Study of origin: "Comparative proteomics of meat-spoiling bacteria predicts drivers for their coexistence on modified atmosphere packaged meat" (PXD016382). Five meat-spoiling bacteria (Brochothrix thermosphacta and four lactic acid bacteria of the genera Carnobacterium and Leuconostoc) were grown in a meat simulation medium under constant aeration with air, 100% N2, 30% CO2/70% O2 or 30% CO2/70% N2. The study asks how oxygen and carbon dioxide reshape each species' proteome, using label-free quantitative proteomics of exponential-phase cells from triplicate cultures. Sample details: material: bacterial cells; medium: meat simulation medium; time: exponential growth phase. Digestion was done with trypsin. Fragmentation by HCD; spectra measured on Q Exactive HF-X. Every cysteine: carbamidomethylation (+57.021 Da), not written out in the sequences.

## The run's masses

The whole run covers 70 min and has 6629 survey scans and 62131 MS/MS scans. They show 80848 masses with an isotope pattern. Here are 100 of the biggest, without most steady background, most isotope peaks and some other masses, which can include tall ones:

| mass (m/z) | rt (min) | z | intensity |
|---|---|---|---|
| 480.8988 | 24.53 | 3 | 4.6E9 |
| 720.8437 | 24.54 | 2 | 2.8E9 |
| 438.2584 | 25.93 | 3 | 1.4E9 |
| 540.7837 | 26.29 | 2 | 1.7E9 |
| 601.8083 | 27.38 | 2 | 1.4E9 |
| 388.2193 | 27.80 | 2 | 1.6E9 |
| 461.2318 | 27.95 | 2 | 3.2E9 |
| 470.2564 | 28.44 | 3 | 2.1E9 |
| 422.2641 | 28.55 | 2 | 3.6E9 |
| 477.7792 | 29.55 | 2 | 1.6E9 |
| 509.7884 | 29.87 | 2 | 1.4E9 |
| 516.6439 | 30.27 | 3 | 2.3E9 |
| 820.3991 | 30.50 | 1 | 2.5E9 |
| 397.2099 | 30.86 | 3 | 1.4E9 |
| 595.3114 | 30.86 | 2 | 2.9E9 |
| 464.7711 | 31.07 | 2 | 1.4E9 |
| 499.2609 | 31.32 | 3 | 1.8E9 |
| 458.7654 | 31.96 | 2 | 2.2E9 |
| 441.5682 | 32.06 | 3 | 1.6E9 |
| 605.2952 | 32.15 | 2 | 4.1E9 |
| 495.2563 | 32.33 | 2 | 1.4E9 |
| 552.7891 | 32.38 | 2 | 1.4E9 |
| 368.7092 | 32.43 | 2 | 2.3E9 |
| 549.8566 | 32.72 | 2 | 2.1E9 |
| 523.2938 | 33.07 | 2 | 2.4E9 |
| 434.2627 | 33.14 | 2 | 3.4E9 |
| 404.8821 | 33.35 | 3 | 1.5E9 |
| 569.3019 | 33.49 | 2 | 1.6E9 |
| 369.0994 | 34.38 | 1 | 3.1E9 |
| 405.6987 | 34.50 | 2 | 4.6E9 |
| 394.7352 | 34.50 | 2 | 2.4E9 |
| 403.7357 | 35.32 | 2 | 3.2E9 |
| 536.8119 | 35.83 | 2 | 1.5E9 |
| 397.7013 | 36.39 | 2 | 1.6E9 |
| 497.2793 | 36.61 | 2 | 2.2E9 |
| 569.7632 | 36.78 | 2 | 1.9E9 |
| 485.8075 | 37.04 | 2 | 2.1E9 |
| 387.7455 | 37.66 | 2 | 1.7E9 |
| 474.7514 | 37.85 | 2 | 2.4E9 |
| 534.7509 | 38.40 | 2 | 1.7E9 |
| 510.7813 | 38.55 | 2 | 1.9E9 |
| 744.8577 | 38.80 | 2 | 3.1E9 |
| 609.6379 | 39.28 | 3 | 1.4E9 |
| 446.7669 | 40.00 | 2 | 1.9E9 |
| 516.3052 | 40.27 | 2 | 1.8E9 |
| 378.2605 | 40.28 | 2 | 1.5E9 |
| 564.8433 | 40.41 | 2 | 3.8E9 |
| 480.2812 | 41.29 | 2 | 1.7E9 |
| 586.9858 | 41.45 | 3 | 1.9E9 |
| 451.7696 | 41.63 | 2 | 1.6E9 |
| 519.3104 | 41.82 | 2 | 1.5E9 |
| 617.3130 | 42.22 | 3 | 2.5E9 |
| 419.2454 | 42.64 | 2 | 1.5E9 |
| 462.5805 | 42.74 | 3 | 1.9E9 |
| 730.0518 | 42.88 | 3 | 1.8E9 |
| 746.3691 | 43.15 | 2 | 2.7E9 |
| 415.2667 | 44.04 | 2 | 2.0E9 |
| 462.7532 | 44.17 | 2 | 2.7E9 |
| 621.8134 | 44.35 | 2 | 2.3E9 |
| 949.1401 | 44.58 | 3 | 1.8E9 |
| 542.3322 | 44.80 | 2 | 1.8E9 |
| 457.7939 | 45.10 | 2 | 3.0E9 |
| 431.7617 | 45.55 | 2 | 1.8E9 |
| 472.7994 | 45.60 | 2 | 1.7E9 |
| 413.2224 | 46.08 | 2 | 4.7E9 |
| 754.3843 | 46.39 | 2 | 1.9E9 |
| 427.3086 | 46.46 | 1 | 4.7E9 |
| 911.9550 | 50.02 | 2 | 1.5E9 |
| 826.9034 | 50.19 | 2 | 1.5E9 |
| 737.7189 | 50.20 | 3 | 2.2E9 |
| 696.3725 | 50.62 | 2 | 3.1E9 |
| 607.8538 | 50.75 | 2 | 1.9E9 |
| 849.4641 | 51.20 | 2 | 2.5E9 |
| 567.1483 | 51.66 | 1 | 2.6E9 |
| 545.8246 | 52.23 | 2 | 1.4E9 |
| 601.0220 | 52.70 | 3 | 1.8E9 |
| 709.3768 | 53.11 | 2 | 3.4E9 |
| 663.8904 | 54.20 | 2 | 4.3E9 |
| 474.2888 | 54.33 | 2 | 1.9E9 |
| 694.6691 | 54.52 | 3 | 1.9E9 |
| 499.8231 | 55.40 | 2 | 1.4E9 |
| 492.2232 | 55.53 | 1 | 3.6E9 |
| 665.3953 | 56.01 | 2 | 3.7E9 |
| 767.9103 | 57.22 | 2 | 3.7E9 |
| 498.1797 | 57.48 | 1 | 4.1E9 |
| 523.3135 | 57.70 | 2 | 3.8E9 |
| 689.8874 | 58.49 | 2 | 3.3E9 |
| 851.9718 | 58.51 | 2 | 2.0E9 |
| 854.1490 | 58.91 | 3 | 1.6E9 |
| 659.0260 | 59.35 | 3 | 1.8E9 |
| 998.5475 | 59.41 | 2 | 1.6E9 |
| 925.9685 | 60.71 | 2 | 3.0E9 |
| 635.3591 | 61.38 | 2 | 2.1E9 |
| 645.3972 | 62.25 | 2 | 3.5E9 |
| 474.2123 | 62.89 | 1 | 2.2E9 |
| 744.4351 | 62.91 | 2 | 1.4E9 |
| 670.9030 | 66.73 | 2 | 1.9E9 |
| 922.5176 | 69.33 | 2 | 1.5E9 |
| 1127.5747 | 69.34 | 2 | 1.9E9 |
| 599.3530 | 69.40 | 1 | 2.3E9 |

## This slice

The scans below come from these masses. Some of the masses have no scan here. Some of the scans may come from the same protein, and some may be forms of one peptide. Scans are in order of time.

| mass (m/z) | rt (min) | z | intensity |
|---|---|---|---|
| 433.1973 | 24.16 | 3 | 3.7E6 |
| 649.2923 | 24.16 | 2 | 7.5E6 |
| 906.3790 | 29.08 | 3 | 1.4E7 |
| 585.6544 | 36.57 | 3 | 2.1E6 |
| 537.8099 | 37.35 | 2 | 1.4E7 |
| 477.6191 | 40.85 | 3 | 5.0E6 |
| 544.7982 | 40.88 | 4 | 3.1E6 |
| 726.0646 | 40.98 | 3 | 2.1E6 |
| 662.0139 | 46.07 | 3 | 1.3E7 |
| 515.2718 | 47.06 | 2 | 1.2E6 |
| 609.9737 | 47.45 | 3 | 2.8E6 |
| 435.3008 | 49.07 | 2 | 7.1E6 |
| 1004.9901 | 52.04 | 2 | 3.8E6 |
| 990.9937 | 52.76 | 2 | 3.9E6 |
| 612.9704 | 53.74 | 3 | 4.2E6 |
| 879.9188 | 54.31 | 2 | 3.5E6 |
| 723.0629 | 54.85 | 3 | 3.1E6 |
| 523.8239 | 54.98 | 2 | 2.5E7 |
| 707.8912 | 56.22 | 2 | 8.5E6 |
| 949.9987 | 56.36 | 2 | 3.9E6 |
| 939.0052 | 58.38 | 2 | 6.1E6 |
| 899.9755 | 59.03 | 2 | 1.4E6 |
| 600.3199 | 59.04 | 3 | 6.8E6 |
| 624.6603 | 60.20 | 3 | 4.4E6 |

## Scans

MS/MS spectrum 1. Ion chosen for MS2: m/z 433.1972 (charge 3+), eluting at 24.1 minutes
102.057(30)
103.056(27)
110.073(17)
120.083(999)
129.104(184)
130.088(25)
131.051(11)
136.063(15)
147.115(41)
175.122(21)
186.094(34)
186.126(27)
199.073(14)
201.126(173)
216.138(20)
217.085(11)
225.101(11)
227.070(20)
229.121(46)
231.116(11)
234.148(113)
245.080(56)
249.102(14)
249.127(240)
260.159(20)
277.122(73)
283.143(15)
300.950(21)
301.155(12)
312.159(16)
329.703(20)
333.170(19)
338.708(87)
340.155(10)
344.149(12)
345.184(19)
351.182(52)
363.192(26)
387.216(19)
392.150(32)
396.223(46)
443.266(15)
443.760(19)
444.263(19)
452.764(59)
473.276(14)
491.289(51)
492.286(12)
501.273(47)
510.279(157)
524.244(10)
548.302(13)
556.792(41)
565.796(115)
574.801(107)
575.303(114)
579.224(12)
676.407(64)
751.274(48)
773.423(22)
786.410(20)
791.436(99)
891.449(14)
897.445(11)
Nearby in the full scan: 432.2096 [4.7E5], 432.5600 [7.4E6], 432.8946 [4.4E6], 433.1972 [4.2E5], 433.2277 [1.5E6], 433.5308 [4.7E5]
Peptide: HVNPVGDDCER
Reliability: 90%
Competing matches: none found
Protein: Magnesium-transporting ATPase, P-type 1 (mgtA, A0AAW9K3E9)
Annotated peaks: {"102.057": "immonium E", "110.073": "immonium H", "175.122": "y1", "333.170": "b3-H2O", "351.182": "b3", "579.224": "y4", "751.274": "y6"}

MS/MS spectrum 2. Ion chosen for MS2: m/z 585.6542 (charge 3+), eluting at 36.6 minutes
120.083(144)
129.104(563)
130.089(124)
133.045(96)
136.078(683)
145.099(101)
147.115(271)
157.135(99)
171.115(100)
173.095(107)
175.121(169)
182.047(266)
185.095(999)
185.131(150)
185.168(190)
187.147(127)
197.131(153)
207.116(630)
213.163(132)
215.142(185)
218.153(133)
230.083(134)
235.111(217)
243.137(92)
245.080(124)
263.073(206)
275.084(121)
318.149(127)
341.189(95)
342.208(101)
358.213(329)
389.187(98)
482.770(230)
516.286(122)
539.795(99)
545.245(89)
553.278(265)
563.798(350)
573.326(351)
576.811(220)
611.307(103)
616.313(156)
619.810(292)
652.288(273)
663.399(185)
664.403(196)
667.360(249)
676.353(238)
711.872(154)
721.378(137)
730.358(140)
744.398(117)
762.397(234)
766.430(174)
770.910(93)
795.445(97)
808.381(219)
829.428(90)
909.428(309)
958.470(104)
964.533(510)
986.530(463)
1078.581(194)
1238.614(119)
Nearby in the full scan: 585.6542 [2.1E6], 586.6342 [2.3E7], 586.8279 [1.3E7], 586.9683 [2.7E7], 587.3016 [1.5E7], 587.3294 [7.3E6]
Peptide: LTVAVNNQGHQVM(+15.99)VTK
Reliability: 60%
Competing matches: something unlisted, 40%
Protein: Magnesium-transporting ATPase, P-type 1 (mgtA, A0AAW9K3E9), if the peptide is right
Annotated peaks: {"130.089": "y1-NH3", "147.115": "y1", "187.147": "a2", "197.131": "b2-H2O", "215.142": "b2", "721.378": "y6", "762.397": "y14-NH3^2+", "770.910": "y14^2+"}

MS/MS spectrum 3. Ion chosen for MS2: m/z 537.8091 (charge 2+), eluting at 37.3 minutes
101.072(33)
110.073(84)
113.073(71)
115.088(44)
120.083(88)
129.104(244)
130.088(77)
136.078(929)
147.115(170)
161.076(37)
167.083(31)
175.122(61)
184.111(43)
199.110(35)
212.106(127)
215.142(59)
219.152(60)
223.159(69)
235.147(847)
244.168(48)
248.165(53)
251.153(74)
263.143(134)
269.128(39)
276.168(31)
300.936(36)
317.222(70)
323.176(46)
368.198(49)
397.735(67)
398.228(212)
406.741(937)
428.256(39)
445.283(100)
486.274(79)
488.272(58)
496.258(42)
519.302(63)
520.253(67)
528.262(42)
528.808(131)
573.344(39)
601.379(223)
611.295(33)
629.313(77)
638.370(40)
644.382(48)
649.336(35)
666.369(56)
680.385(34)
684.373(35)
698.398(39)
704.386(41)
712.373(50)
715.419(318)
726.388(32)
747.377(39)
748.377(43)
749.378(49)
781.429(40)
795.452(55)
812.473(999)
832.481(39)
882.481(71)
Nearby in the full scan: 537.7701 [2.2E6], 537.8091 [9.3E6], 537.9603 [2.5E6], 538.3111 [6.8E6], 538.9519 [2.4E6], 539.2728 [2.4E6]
Peptide: VYPNGVQGLK
Reliability: 99%
Competing matches: none found
Protein: Phosphonate ABC transporter ATP-binding protein (phnC, A0AAW9JV11)
Annotated peaks: {"101.072": "immonium Q", "129.104": "y1-H2O", "130.088": "y1-NH3", "136.078": "immonium Y", "147.115": "y1", "184.111": "internal-PN-CO", "212.106": "internal-PN", "235.147": "a2", "263.143": "b2", "269.128": "internal-PNG", "317.222": "y3", "368.198": "internal-PNGV", "398.228": "y8-NH3^2+", "406.741": "y8^2+", "428.256": "y4-NH3", "445.283": "y4", "488.272": "y9^2+", "496.258": "internal-PNGVQ", "528.808": "p-H2O^2+", "601.379": "y6", "698.398": "y7-NH3", "715.419": "y7", "795.452": "y8-NH3", "812.473": "y8"}

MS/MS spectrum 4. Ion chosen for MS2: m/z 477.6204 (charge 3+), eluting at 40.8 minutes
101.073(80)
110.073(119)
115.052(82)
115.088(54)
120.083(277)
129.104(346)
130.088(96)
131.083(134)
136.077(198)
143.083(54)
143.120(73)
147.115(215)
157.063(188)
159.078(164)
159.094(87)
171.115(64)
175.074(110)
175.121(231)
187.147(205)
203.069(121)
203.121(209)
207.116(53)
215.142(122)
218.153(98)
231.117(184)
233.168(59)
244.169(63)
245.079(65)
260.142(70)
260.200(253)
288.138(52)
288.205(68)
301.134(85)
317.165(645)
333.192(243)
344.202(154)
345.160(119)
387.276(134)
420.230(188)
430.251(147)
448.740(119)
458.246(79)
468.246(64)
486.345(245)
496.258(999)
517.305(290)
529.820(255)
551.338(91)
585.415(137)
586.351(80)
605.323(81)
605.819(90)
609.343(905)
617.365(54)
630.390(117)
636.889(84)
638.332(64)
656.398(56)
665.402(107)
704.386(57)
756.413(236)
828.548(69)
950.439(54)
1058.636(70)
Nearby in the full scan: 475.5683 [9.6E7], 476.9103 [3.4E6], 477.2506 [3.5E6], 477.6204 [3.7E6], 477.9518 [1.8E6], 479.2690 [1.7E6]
Peptide: TGTITEDKVVLVR
Reliability: 99%
Competing matches: none found
Protein: Magnesium-transporting ATPase, P-type 1 (mgtA, A0AAW9K3E9)
Annotated peaks: {"131.083": "a2", "159.078": "b2", "175.121": "y1", "387.276": "y3", "486.345": "y4", "529.820": "y9^2+", "585.415": "y5", "636.889": "y11^2+", "656.398": "y12-H2O^2+", "665.402": "y12^2+", "828.548": "y7", "1058.636": "y9"}

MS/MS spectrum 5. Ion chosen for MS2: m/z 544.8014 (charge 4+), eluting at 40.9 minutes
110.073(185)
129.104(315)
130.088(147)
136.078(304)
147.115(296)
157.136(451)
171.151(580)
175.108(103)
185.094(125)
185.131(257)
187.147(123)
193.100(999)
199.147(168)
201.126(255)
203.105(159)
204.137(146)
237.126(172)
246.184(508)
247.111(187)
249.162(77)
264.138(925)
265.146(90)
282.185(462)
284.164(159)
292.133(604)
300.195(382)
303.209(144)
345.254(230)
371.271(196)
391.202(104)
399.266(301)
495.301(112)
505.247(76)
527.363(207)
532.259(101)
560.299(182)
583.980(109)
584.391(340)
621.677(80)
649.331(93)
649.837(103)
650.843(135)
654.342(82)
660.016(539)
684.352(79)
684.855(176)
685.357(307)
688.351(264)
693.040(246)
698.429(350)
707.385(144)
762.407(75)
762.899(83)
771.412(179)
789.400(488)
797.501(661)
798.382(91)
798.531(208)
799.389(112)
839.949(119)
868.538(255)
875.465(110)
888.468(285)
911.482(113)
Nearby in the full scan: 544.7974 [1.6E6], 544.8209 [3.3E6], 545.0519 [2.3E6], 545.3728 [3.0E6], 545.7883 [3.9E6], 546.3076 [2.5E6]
Peptide: VVDIAHQLSQRPQDLSGGQK
Reliability: 90%
Competing matches: none found
Protein: ABC transporter ATP-binding protein (RAK27_03775, A0AAW9K027)
Annotated peaks: {"110.073": "immonium H", "129.104": "y1-H2O", "130.088": "y1-NH3", "147.115": "y1", "171.151": "a2", "199.147": "b2", "560.299": "y15^3+", "583.980": "y16^3+", "621.677": "y17^3+", "650.843": "y12^2+", "660.016": "y18^3+", "693.040": "y19^3+", "707.385": "y13^2+", "762.407": "y14-H2O^2+", "762.899": "y14-NH3^2+", "771.412": "y14^2+", "839.949": "y15^2+", "875.465": "y16^2+"}

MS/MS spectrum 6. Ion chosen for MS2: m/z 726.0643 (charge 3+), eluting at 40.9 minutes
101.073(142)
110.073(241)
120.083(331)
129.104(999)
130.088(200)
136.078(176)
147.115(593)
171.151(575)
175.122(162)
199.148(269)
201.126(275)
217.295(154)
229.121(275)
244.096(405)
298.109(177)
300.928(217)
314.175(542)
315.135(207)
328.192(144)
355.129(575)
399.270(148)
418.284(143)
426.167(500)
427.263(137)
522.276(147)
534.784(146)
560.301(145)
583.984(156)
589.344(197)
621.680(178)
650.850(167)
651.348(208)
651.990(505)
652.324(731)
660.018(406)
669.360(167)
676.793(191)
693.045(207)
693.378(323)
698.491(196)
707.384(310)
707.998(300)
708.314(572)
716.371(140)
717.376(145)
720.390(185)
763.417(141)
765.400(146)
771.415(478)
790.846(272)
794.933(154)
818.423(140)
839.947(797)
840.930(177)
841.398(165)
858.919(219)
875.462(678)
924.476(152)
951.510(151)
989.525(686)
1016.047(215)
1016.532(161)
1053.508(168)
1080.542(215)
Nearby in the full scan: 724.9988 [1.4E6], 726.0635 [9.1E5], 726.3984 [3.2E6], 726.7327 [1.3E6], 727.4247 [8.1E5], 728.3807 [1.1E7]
The same neutral mass as scan 5, at another charge and at about the same time. The peaks in common include scan 5's y1, y12^2+, y13^2+, y14^2+, y15^2+, y16^2+, y18^3+ and y19^3+.
Peptide: VVDIAHQLSQRPQDLSGGQK
Reliability: 90%
Competing matches: none found
Protein: ABC transporter ATP-binding protein (RAK27_03775, A0AAW9K027)
Annotated peaks: {"101.073": "immonium Q", "110.073": "immonium H", "129.104": "y1-H2O", "130.088": "y1-NH3", "147.115": "y1", "171.151": "a2", "199.148": "b2", "314.175": "b3", "328.192": "internal-VDI", "427.263": "b4", "534.784": "y10-NH3^2+", "589.344": "y6", "650.850": "y12^2+", "651.348": "y12^2+ isotope", "660.018": "y18^3+", "693.045": "y19^3+", "693.378": "y19^3+ isotope", "707.384": "y13^2+", "720.390": "p-NH3^3+", "763.417": "b7", "771.415": "y14^2+", "839.947": "y15^2+", "875.462": "y16^2+", "951.510": "b18^2+", "989.525": "y18^2+"}

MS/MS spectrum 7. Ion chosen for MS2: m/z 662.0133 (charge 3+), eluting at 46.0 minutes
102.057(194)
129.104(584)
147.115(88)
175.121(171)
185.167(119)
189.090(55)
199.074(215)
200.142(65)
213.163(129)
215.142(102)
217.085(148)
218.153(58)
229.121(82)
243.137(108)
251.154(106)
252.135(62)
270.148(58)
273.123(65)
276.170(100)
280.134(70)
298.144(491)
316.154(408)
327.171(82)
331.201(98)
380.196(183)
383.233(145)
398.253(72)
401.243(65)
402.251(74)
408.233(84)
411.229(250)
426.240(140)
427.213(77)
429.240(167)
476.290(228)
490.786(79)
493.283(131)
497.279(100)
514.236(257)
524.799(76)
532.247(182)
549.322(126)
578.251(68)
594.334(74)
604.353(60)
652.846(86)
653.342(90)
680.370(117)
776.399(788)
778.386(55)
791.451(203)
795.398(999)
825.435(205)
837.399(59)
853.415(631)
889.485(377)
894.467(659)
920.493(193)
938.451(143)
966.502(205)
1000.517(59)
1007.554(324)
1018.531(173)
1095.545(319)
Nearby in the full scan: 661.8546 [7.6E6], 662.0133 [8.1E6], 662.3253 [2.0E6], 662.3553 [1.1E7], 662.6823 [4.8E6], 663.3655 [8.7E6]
Peptide: LHEITSGDIEIDGQSITR
Reliability: 99%
Competing matches: none found
Protein: Phosphonate ABC transporter ATP-binding protein (phnC, A0AAW9JV11)
Annotated peaks: {"102.057": "immonium E", "175.121": "y1", "251.154": "b2", "273.123": "internal-GQS", "276.170": "y2", "380.196": "b3", "427.213": "b8^2+", "476.290": "y4", "493.283": "b4", "594.334": "b5", "604.353": "y5", "776.399": "y7", "853.415": "b8", "889.485": "y8", "966.502": "b9", "1000.517": "y9-H2O", "1018.531": "y9", "1095.545": "b10"}

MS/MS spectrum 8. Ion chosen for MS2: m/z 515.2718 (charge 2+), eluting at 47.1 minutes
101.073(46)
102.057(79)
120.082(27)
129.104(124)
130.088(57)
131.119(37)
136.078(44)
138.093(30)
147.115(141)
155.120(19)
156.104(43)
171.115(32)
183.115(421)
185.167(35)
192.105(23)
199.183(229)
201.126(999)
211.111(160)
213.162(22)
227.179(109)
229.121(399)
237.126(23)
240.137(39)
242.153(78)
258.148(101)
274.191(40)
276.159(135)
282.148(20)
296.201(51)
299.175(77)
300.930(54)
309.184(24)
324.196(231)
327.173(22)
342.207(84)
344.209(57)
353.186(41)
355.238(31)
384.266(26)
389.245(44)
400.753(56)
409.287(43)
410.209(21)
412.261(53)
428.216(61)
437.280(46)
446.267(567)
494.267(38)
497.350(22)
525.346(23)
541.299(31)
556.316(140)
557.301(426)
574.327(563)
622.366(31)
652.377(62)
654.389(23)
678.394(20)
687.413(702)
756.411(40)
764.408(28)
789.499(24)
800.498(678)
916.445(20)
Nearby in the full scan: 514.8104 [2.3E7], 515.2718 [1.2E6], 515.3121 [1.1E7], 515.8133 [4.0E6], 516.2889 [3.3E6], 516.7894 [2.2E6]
Peptide: unknown

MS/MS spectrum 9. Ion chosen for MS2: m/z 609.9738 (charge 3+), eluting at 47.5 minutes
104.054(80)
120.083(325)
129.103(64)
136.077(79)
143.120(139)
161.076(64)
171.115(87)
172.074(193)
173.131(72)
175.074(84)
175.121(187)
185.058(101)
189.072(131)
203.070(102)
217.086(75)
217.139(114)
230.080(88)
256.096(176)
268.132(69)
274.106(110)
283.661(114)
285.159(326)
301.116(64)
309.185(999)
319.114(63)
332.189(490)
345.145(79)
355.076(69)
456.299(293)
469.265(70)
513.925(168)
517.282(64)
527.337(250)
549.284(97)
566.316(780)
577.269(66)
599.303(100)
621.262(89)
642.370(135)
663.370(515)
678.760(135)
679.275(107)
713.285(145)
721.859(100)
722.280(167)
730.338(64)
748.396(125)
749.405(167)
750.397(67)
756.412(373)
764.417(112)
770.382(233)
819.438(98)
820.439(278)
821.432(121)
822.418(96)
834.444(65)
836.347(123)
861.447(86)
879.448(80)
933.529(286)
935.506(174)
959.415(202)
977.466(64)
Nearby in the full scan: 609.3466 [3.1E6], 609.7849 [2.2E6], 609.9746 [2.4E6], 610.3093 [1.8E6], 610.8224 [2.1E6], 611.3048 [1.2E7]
Peptide: GHTVGFMGDGINDAPALR
Reliability: 90%
Competing matches: none found
Protein: Magnesium-transporting ATPase, P-type 1 (mgtA, A0AAW9K3E9)
Annotated peaks: {"104.054": "immonium M", "120.083": "immonium F", "175.121": "y1", "456.299": "y4", "527.337": "y5", "599.303": "b6", "642.370": "y6", "730.338": "b7", "756.412": "y7", "959.415": "b10"}
Likely interfering peptide: DSAAEKGHSNDEDSLDTPPFFR, 4+, precursor 609.53. Ions: b2 203.070, b3 274.106, b4 345.145, y3 469.265, y4 566.316, y5 663.370, y6 764.417, y7 879.448

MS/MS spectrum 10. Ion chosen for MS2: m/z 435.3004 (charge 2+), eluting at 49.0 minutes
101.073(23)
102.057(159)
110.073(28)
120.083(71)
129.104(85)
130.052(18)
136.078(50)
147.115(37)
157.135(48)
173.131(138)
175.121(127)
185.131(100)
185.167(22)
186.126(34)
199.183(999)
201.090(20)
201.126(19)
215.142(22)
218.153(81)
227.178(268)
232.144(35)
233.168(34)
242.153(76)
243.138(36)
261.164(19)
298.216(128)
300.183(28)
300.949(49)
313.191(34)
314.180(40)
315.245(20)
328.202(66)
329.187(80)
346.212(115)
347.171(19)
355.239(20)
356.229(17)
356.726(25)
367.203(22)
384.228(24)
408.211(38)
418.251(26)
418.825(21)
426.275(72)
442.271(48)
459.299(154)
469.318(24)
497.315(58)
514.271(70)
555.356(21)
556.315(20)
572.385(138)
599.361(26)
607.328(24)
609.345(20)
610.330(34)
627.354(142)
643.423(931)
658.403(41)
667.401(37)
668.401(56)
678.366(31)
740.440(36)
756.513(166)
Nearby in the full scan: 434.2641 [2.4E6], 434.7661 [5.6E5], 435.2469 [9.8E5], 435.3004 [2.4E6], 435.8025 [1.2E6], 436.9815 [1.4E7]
Peptide: IIALLQAK
Reliability: 99%
Competing matches: none found
Protein: Magnesium-transporting ATPase, P-type 1 (mgtA, A0AAW9K3E9)
Annotated peaks: {"101.073": "immonium Q", "129.104": "y1-H2O", "147.115": "y1", "157.135": "internal-IA-CO", "185.131": "internal-IA", "199.183": "a2", "201.126": "y2-NH3", "218.153": "y2", "227.178": "b2", "242.153": "internal-LQ", "298.216": "b3", "313.191": "internal-LQA", "328.202": "y3-H2O", "329.187": "y3-NH3", "346.212": "y3", "355.239": "internal-LLQ", "426.275": "internal-ALLQ", "442.271": "y4-NH3", "459.299": "y4", "555.356": "y5-NH3", "572.385": "y5", "643.423": "y6", "756.513": "y7"}

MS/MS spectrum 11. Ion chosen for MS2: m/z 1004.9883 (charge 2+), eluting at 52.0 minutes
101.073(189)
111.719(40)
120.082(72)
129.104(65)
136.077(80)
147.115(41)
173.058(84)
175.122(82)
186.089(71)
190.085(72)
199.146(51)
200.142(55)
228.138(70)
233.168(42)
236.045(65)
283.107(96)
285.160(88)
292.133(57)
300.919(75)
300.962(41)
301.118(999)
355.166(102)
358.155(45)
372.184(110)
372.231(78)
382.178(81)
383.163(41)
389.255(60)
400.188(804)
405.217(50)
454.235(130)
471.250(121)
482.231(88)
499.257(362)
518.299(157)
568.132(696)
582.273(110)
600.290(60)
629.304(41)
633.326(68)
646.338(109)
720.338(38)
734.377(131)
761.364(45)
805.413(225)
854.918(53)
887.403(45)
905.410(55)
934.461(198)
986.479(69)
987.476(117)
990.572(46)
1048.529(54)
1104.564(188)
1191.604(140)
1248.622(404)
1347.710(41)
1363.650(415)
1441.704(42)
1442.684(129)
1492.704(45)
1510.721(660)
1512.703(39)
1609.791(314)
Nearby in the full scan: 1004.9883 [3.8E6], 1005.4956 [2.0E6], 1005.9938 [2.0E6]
Peptide: DGQVVFDGSVAEATDETLR
Reliability: 99%
Competing matches: none found
Protein: Phosphonate ABC transporter ATP-binding protein (phnC, A0AAW9JV11)
Annotated peaks: {"101.073": "immonium Q", "120.082": "immonium F", "173.058": "b2", "175.122": "y1", "186.089": "internal-GQ", "199.146": "internal-VV", "200.142": "internal-QV-CO", "228.138": "internal-QV", "283.107": "b3-H2O", "285.160": "internal-GQV", "301.118": "b3", "372.231": "y3-NH3", "382.178": "b4-H2O", "383.163": "b4-NH3", "389.255": "y3", "400.188": "b4", "482.231": "b5-NH3", "499.257": "b5", "518.299": "y4", "629.304": "b6-NH3", "633.326": "y5", "734.377": "y6", "805.413": "y7", "887.403": "b9-H2O", "905.410": "b9", "934.461": "y8", "986.479": "b10-H2O", "1104.564": "y10", "1191.604": "y11", "1248.622": "y12", "1363.650": "y13", "1492.704": "y14-H2O", "1510.721": "y14", "1609.791": "y15"}

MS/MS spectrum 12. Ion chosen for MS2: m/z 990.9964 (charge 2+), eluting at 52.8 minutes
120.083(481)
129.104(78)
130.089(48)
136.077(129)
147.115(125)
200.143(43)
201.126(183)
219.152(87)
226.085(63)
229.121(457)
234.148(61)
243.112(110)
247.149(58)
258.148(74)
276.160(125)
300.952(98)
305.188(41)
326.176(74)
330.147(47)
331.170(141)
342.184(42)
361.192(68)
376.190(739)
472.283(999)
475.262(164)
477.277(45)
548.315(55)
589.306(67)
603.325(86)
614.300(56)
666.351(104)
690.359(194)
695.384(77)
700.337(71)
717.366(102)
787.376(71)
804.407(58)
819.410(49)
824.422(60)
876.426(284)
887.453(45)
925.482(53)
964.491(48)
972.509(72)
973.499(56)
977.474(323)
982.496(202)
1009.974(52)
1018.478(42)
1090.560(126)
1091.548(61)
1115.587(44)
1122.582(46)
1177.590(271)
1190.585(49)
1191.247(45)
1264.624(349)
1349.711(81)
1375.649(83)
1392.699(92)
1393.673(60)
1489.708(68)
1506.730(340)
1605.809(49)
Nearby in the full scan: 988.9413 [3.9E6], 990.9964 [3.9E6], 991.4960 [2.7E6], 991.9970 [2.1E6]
Peptide: DLFVNQSSLTGESMPVEK
Reliability: 99%
Competing matches: none found
Protein: Magnesium-transporting ATPase, P-type 1 (mgtA, A0AAW9K3E9)
Annotated peaks: {"120.083": "immonium F", "129.104": "y1-H2O", "130.089": "y1-NH3", "147.115": "y1", "201.126": "a2", "219.152": "internal-FV-CO", "229.121": "b2", "243.112": "internal-NQ", "247.149": "internal-FV", "258.148": "y2-H2O", "276.160": "y2", "326.176": "internal-PVE", "330.147": "internal-NQS", "342.184": "internal-VNQ", "361.192": "internal-FVN", "376.190": "b3", "472.283": "y4", "475.262": "b4", "589.306": "b5", "603.325": "y5", "690.359": "y6", "700.337": "b6-NH3", "717.366": "b6", "787.376": "b7-NH3", "804.407": "b7", "819.410": "y7", "876.426": "y8", "977.474": "y9", "1090.560": "y10", "1177.590": "y11", "1264.624": "y12", "1375.649": "y13-NH3", "1489.708": "y14-NH3", "1506.730": "y14", "1605.809": "y15"}

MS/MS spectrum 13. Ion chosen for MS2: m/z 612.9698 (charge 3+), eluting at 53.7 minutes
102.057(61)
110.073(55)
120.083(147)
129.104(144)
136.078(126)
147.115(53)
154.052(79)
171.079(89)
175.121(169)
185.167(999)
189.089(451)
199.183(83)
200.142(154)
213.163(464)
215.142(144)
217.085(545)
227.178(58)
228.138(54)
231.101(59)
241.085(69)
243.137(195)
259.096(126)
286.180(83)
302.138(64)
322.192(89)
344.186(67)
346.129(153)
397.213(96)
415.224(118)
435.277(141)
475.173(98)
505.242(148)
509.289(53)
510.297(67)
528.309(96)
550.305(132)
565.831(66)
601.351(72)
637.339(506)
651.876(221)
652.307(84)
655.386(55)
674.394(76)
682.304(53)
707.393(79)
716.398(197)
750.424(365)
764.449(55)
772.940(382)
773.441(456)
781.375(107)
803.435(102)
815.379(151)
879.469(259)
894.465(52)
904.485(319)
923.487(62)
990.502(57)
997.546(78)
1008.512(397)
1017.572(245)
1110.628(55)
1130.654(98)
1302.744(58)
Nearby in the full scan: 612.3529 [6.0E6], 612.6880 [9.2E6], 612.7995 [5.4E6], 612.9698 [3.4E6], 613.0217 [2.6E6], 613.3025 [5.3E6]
Peptide: NLMDHAVIQYFSENR
Reliability: 90%
Competing matches: none found
Protein: Magnesium-transporting ATPase, P-type 1 (mgtA, A0AAW9K3E9)
Annotated peaks: {"102.057": "immonium E", "110.073": "immonium H", "120.083": "immonium F", "136.078": "immonium Y", "175.121": "y1", "200.142": "a2", "228.138": "b2", "505.242": "y4", "652.307": "y5", "682.304": "b6", "781.375": "b7", "815.379": "y6", "894.465": "b8"}

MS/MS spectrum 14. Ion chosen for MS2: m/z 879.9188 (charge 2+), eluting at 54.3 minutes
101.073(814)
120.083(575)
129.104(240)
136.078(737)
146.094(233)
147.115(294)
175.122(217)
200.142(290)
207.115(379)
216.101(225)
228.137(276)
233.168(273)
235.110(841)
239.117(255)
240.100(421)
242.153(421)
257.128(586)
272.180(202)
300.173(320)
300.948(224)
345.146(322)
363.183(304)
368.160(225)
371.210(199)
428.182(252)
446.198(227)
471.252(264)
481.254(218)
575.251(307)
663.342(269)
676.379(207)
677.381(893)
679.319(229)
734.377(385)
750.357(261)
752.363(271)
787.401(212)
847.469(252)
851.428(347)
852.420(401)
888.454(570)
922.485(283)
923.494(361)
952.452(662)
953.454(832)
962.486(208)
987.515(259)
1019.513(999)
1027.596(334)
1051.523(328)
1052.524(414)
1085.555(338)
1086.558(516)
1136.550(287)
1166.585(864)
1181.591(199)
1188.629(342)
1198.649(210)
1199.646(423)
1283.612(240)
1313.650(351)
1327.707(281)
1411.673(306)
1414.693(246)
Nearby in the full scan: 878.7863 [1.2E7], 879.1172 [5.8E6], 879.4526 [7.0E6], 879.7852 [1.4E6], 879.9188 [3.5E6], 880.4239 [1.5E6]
Peptide: TGGETFFGDIASNVSEK
Reliability: 90%
Competing matches: none found
Protein: Magnesium-transporting ATPase, P-type 1 (mgtA, A0AAW9K3E9)
Annotated peaks: {"120.083": "immonium F", "129.104": "y1-H2O", "147.115": "y1", "216.101": "b3", "345.146": "b4", "428.182": "b5-H2O", "446.198": "b5", "575.251": "b6-H2O", "663.342": "y6", "734.377": "y7", "847.469": "y8", "962.486": "y9", "1019.513": "y10", "1166.585": "y11", "1313.650": "y12", "1414.693": "y13"}
Likely interfering peptide: FLQPHEVAYLQQQVTTADEM(+15.99)LR, 3+, precursor 878.45. Ions: y1 175.122, y5 679.319, y6 750.357, b8 922.485, y8 952.452, y9 1051.523, b9 1085.555

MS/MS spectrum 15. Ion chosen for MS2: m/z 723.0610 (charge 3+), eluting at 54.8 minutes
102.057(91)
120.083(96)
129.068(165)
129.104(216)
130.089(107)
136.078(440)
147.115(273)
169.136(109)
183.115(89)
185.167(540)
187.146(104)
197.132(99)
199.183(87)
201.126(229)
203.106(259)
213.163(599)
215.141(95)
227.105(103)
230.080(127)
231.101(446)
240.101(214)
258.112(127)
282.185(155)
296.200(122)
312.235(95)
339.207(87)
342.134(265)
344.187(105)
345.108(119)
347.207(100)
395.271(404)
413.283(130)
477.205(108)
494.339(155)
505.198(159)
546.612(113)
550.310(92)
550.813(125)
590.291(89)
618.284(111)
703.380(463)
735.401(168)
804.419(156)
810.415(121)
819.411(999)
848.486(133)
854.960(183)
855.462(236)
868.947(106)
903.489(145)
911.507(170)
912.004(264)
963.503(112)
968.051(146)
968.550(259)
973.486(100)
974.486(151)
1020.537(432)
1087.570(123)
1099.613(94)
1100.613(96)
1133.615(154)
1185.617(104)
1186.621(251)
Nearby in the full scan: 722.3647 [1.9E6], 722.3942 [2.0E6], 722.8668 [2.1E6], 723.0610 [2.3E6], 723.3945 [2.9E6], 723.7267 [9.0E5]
Peptide: TEILSETGIREPLYLTAMK isolated at M+2
Reliability: 70%
Competing matches: something unlisted, 30%
Protein: ABC transporter ATP-binding protein (RAK27_03775, A0AAW9K027), if the peptide is right
Annotated peaks: {"102.057": "immonium E", "129.104": "y1-H2O", "130.089": "y1-NH3", "136.078": "immonium Y", "147.115": "y1", "203.106": "a2", "231.101": "b2", "344.187": "b3", "550.813": "b10^2+", "854.960": "y15^2+", "855.462": "y15^2+ isotope", "911.507": "y16^2+", "912.004": "y16^2+ isotope", "968.051": "y17^2+", "968.550": "y17^2+ isotope", "1100.613": "b10"}

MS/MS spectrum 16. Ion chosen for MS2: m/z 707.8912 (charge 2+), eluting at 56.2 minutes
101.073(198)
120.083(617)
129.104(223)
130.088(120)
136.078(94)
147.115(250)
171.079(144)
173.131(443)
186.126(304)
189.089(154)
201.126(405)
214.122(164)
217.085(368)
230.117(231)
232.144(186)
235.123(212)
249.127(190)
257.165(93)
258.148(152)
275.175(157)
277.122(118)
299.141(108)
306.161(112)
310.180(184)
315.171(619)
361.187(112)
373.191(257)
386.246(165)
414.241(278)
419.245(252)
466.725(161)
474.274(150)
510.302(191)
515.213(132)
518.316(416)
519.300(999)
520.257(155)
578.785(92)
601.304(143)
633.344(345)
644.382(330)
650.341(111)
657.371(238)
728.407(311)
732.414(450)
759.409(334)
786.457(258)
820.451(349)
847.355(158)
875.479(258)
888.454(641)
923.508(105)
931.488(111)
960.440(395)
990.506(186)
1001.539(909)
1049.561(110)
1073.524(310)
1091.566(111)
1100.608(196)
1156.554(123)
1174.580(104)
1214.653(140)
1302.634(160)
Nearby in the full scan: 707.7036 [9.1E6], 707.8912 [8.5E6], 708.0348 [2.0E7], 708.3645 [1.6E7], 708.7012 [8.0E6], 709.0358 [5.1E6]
Peptide: SLNVLEDGILEGR
Reliability: 99%
Competing matches: none found
Protein: Magnesium-transporting ATPase, P-type 1 (mgtA, A0AAW9K3E9)
Annotated peaks: {"173.131": "a2", "201.126": "b2", "232.144": "y2", "315.171": "b3", "361.187": "y3", "386.246": "a4", "414.241": "b4", "474.274": "y4", "510.302": "b5-NH3", "644.382": "y6", "759.409": "y7", "888.454": "y8", "1001.539": "y9", "1100.608": "y10", "1214.653": "y11"}
Likely interfering peptide: TDEESRELLTQLGMPFQK, 3+, precursor 708.03. Ions: y1 147.115, b2 217.085, y2 275.175, y4 519.300, y5 650.341, y7 820.451, b7 847.355, b8 960.440, y9 1049.561, b9 1073.524, b10 1174.580, b11 1302.634

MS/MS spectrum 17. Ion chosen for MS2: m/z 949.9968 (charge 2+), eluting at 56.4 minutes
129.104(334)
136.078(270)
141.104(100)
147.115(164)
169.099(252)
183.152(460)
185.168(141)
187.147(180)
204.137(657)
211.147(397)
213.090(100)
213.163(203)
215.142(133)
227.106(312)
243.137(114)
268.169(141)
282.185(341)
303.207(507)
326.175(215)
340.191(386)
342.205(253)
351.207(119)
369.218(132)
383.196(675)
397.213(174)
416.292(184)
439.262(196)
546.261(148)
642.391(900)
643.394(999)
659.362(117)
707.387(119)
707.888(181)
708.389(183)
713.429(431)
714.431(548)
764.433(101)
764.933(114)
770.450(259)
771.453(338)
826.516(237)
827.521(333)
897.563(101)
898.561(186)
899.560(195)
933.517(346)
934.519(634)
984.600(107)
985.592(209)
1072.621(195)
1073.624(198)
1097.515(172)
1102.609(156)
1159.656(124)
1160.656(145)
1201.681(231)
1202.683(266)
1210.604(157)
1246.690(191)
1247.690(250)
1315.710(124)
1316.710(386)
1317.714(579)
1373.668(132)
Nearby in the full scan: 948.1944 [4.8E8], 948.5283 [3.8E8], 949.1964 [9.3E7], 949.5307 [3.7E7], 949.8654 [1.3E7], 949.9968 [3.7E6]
Peptide: VLELAYLNSNYQTGWK
Reliability: 90%
Competing matches: none found
Protein: Magnesium-transporting ATPase, P-type 1 (mgtA, A0AAW9K3E9)
Annotated peaks: {"129.104": "y1-H2O", "136.078": "immonium Y", "147.115": "y1", "185.168": "a2", "213.163": "b2", "342.205": "b3", "1097.515": "y9", "1210.604": "y10", "1373.668": "y11"}

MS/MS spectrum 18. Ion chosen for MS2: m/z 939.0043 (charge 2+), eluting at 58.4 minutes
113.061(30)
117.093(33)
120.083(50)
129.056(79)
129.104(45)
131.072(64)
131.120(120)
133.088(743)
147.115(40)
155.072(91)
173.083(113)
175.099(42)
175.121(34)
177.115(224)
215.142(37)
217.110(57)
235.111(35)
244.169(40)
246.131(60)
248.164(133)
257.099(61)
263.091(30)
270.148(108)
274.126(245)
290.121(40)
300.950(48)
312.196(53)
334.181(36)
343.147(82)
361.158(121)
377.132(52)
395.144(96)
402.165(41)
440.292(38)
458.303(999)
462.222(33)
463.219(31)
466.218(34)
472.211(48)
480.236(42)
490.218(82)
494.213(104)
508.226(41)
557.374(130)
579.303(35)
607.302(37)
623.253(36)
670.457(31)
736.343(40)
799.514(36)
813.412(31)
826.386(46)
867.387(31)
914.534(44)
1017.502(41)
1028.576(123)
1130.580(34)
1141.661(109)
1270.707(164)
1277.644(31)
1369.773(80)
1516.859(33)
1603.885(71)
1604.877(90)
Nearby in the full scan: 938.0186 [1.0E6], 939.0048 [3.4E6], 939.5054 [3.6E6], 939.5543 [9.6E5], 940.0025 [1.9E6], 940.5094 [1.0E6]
Peptide: ICSFVELNDEIVPLTK
Reliability: 99%
Competing matches: none found
Protein: Magnesium-transporting ATPase, P-type 1 (mgtA, A0AAW9K3E9)
Annotated peaks: {"120.083": "immonium F", "129.104": "y1-H2O", "147.115": "y1", "215.142": "internal-LT", "235.111": "internal-SF", "246.131": "a2", "248.164": "y2", "274.126": "b2", "312.196": "internal-PLT", "334.181": "internal-SFV", "343.147": "b3-H2O", "361.158": "b3", "377.132": "internal-CSF-H2O", "395.144": "internal-CSF", "440.292": "y4-H2O", "458.303": "y4", "472.211": "internal-ELND", "480.236": "a4", "490.218": "b4-H2O", "494.213": "internal-CSFV", "508.226": "b4", "557.374": "y5", "579.303": "a5", "607.302": "b5", "670.457": "y6", "736.343": "b6", "914.534": "y8", "1028.576": "y9", "1141.661": "y10", "1270.707": "y11", "1369.773": "y12", "1516.859": "y13", "1603.885": "y14", "1604.877": "y14 isotope"}

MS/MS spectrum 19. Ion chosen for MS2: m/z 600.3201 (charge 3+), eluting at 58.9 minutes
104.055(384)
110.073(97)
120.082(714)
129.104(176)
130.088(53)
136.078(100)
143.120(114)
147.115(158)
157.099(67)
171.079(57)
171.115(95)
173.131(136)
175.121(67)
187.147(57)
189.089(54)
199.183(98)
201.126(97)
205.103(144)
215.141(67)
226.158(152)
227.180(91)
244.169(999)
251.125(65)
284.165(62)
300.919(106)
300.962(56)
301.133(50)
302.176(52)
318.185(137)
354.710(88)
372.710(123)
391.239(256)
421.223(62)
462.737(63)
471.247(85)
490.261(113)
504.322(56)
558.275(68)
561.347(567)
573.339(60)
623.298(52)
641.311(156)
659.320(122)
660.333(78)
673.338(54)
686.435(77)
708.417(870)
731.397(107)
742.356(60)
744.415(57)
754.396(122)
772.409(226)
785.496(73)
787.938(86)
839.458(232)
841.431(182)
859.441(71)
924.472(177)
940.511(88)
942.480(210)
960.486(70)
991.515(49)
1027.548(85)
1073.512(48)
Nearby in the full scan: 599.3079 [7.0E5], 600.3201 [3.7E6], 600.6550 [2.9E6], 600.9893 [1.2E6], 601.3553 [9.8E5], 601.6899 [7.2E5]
Peptide: VAYHSTLSTMFGLFPK
Reliability: 99%
Competing matches: none found
Protein: Phosphonate ABC transporter ATP-binding protein (phnC, A0AAW9JV11)
Annotated peaks: {"104.055": "immonium M", "110.073": "immonium H", "120.082": "immonium F", "129.104": "y1-H2O", "130.088": "y1-NH3", "136.078": "immonium Y", "143.120": "a2", "147.115": "y1", "171.079": "internal-ST-H2O", "171.115": "b2", "173.131": "internal-LS-CO", "187.147": "internal-TL-CO", "189.089": "internal-ST", "201.126": "internal-LS", "215.141": "internal-TL", "226.158": "y2-H2O", "244.169": "y2", "284.165": "internal-STL-H2O", "301.133": "internal-YH", "302.176": "internal-STL", "318.185": "internal-FGL", "354.710": "y6^2+", "391.239": "y3", "421.223": "b8-H2O^2+", "504.322": "y4", "558.275": "b5", "561.347": "y5", "641.311": "b6-H2O", "659.320": "b6", "708.417": "y6", "744.415": "a7", "754.396": "b7-H2O", "772.409": "b7", "839.458": "y7", "841.431": "b8-H2O", "859.441": "b8", "940.511": "y8", "942.480": "b9-H2O", "960.486": "b9", "1027.548": "y9", "1073.512": "b10-H2O"}

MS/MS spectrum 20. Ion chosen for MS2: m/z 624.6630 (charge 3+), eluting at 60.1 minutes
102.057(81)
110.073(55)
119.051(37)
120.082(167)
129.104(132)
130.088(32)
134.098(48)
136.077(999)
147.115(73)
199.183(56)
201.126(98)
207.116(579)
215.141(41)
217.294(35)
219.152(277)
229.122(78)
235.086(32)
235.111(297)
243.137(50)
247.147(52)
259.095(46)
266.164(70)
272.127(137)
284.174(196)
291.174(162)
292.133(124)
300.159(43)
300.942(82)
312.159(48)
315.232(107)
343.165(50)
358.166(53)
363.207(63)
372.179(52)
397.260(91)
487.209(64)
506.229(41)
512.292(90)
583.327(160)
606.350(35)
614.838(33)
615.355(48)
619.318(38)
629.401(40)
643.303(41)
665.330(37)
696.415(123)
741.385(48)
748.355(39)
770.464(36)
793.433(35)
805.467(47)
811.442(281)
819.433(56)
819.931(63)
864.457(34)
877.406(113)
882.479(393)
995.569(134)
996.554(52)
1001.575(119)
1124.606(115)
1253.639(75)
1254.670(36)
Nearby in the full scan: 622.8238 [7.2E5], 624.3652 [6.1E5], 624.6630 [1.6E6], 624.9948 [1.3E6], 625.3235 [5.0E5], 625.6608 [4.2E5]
Peptide: YAGVDLEELADLADIHK
Reliability: 99%
Competing matches: none found
Protein: ABC transporter ATP-binding protein (RAK27_03775, A0AAW9K027)
Annotated peaks: {"102.057": "immonium E", "110.073": "immonium H", "129.104": "y1-H2O", "130.088": "y1-NH3", "136.077": "immonium Y", "147.115": "y1", "201.126": "internal-DL-CO", "207.116": "a2", "215.141": "internal-LE-CO", "229.122": "internal-DL", "235.111": "b2", "243.137": "internal-LE", "259.095": "internal-EE", "266.164": "y2-H2O", "272.127": "internal-GVD", "284.174": "y2", "292.133": "b3", "300.159": "internal-LAD", "343.165": "internal-AGVD", "358.166": "internal-DLE", "372.179": "internal-LEE", "397.260": "y3", "487.209": "internal-DLEE", "506.229": "b5", "512.292": "y4", "583.327": "y5", "619.318": "b6", "696.415": "y6", "741.385": "y13^2+", "748.355": "b7", "793.433": "y7-H2O", "811.442": "y7", "819.433": "y15^2+", "819.931": "y15^2+ isotope", "864.457": "y8-H2O", "877.406": "b8", "882.479": "y8", "995.569": "y9", "1124.606": "y10", "1253.639": "y11"}

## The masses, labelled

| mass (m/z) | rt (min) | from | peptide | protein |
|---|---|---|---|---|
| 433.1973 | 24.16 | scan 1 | HVNPVGDDCER | mgtA |
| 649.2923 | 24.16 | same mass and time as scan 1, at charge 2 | HVNPVGDDCER | mgtA |
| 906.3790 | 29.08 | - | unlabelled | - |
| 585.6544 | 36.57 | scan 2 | LTVAVNNQGHQVM(+15.99)VTK (uncertain) | mgtA, if the peptide is right |
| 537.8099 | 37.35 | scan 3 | VYPNGVQGLK | phnC |
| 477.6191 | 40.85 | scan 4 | TGTITEDKVVLVR | mgtA |
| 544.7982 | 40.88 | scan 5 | VVDIAHQLSQRPQDLSGGQK | ABC transporter ATP-binding protein (A0AAW9K027) |
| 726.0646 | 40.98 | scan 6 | VVDIAHQLSQRPQDLSGGQK | ABC transporter ATP-binding protein (A0AAW9K027) |
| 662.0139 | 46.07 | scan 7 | LHEITSGDIEIDGQSITR | phnC |
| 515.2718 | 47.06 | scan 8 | unlabelled | - |
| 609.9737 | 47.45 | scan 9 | GHTVGFMGDGINDAPALR | mgtA |
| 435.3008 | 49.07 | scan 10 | IIALLQAK | mgtA |
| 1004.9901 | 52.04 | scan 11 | DGQVVFDGSVAEATDETLR | phnC |
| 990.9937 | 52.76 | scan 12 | DLFVNQSSLTGESMPVEK | mgtA |
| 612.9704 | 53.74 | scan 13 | NLMDHAVIQYFSENR | mgtA |
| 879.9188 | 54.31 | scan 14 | TGGETFFGDIASNVSEK | mgtA |
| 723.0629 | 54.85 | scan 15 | TEILSETGIREPLYLTAMK isolated at M+2 (uncertain) | ABC transporter ATP-binding protein (A0AAW9K027), if the peptide is right |
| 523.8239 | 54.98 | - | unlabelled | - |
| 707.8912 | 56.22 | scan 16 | SLNVLEDGILEGR | mgtA |
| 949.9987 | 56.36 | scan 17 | VLELAYLNSNYQTGWK | mgtA |
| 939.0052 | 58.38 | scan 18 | ICSFVELNDEIVPLTK | mgtA |
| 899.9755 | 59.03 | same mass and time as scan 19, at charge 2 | VAYHSTLSTMFGLFPK | phnC |
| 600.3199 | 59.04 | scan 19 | VAYHSTLSTMFGLFPK | phnC |
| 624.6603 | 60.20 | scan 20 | YAGVDLEELADLADIHK | ABC transporter ATP-binding protein (A0AAW9K027) |

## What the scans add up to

- Scans 1, 4, 9, 10, 12, 13, 14, 16, 17 and 18: 10 peptides of Magnesium-transporting ATPase, P-type 1 (mgtA, A0AAW9K3E9). These scans cover residues 176-193, 233-249, 349-403, 450-465, 598-623 and 650-662 of its 872 residues. Scan 2 may belong here too.
- Scans 3, 7, 11 and 19: 4 peptides of Phosphonate ABC transporter ATP-binding protein (phnC, A0AAW9JV11). These scans cover residues 20-29, 61-78, 115-130 and 231-249 of its 265 residues.
- Scans 5, 6 and 20: 2 peptides of ABC transporter ATP-binding protein (RAK27_03775, A0AAW9K027). These scans cover residues 132-151 and 256-272 of its 569 residues. Scan 15 may belong here too.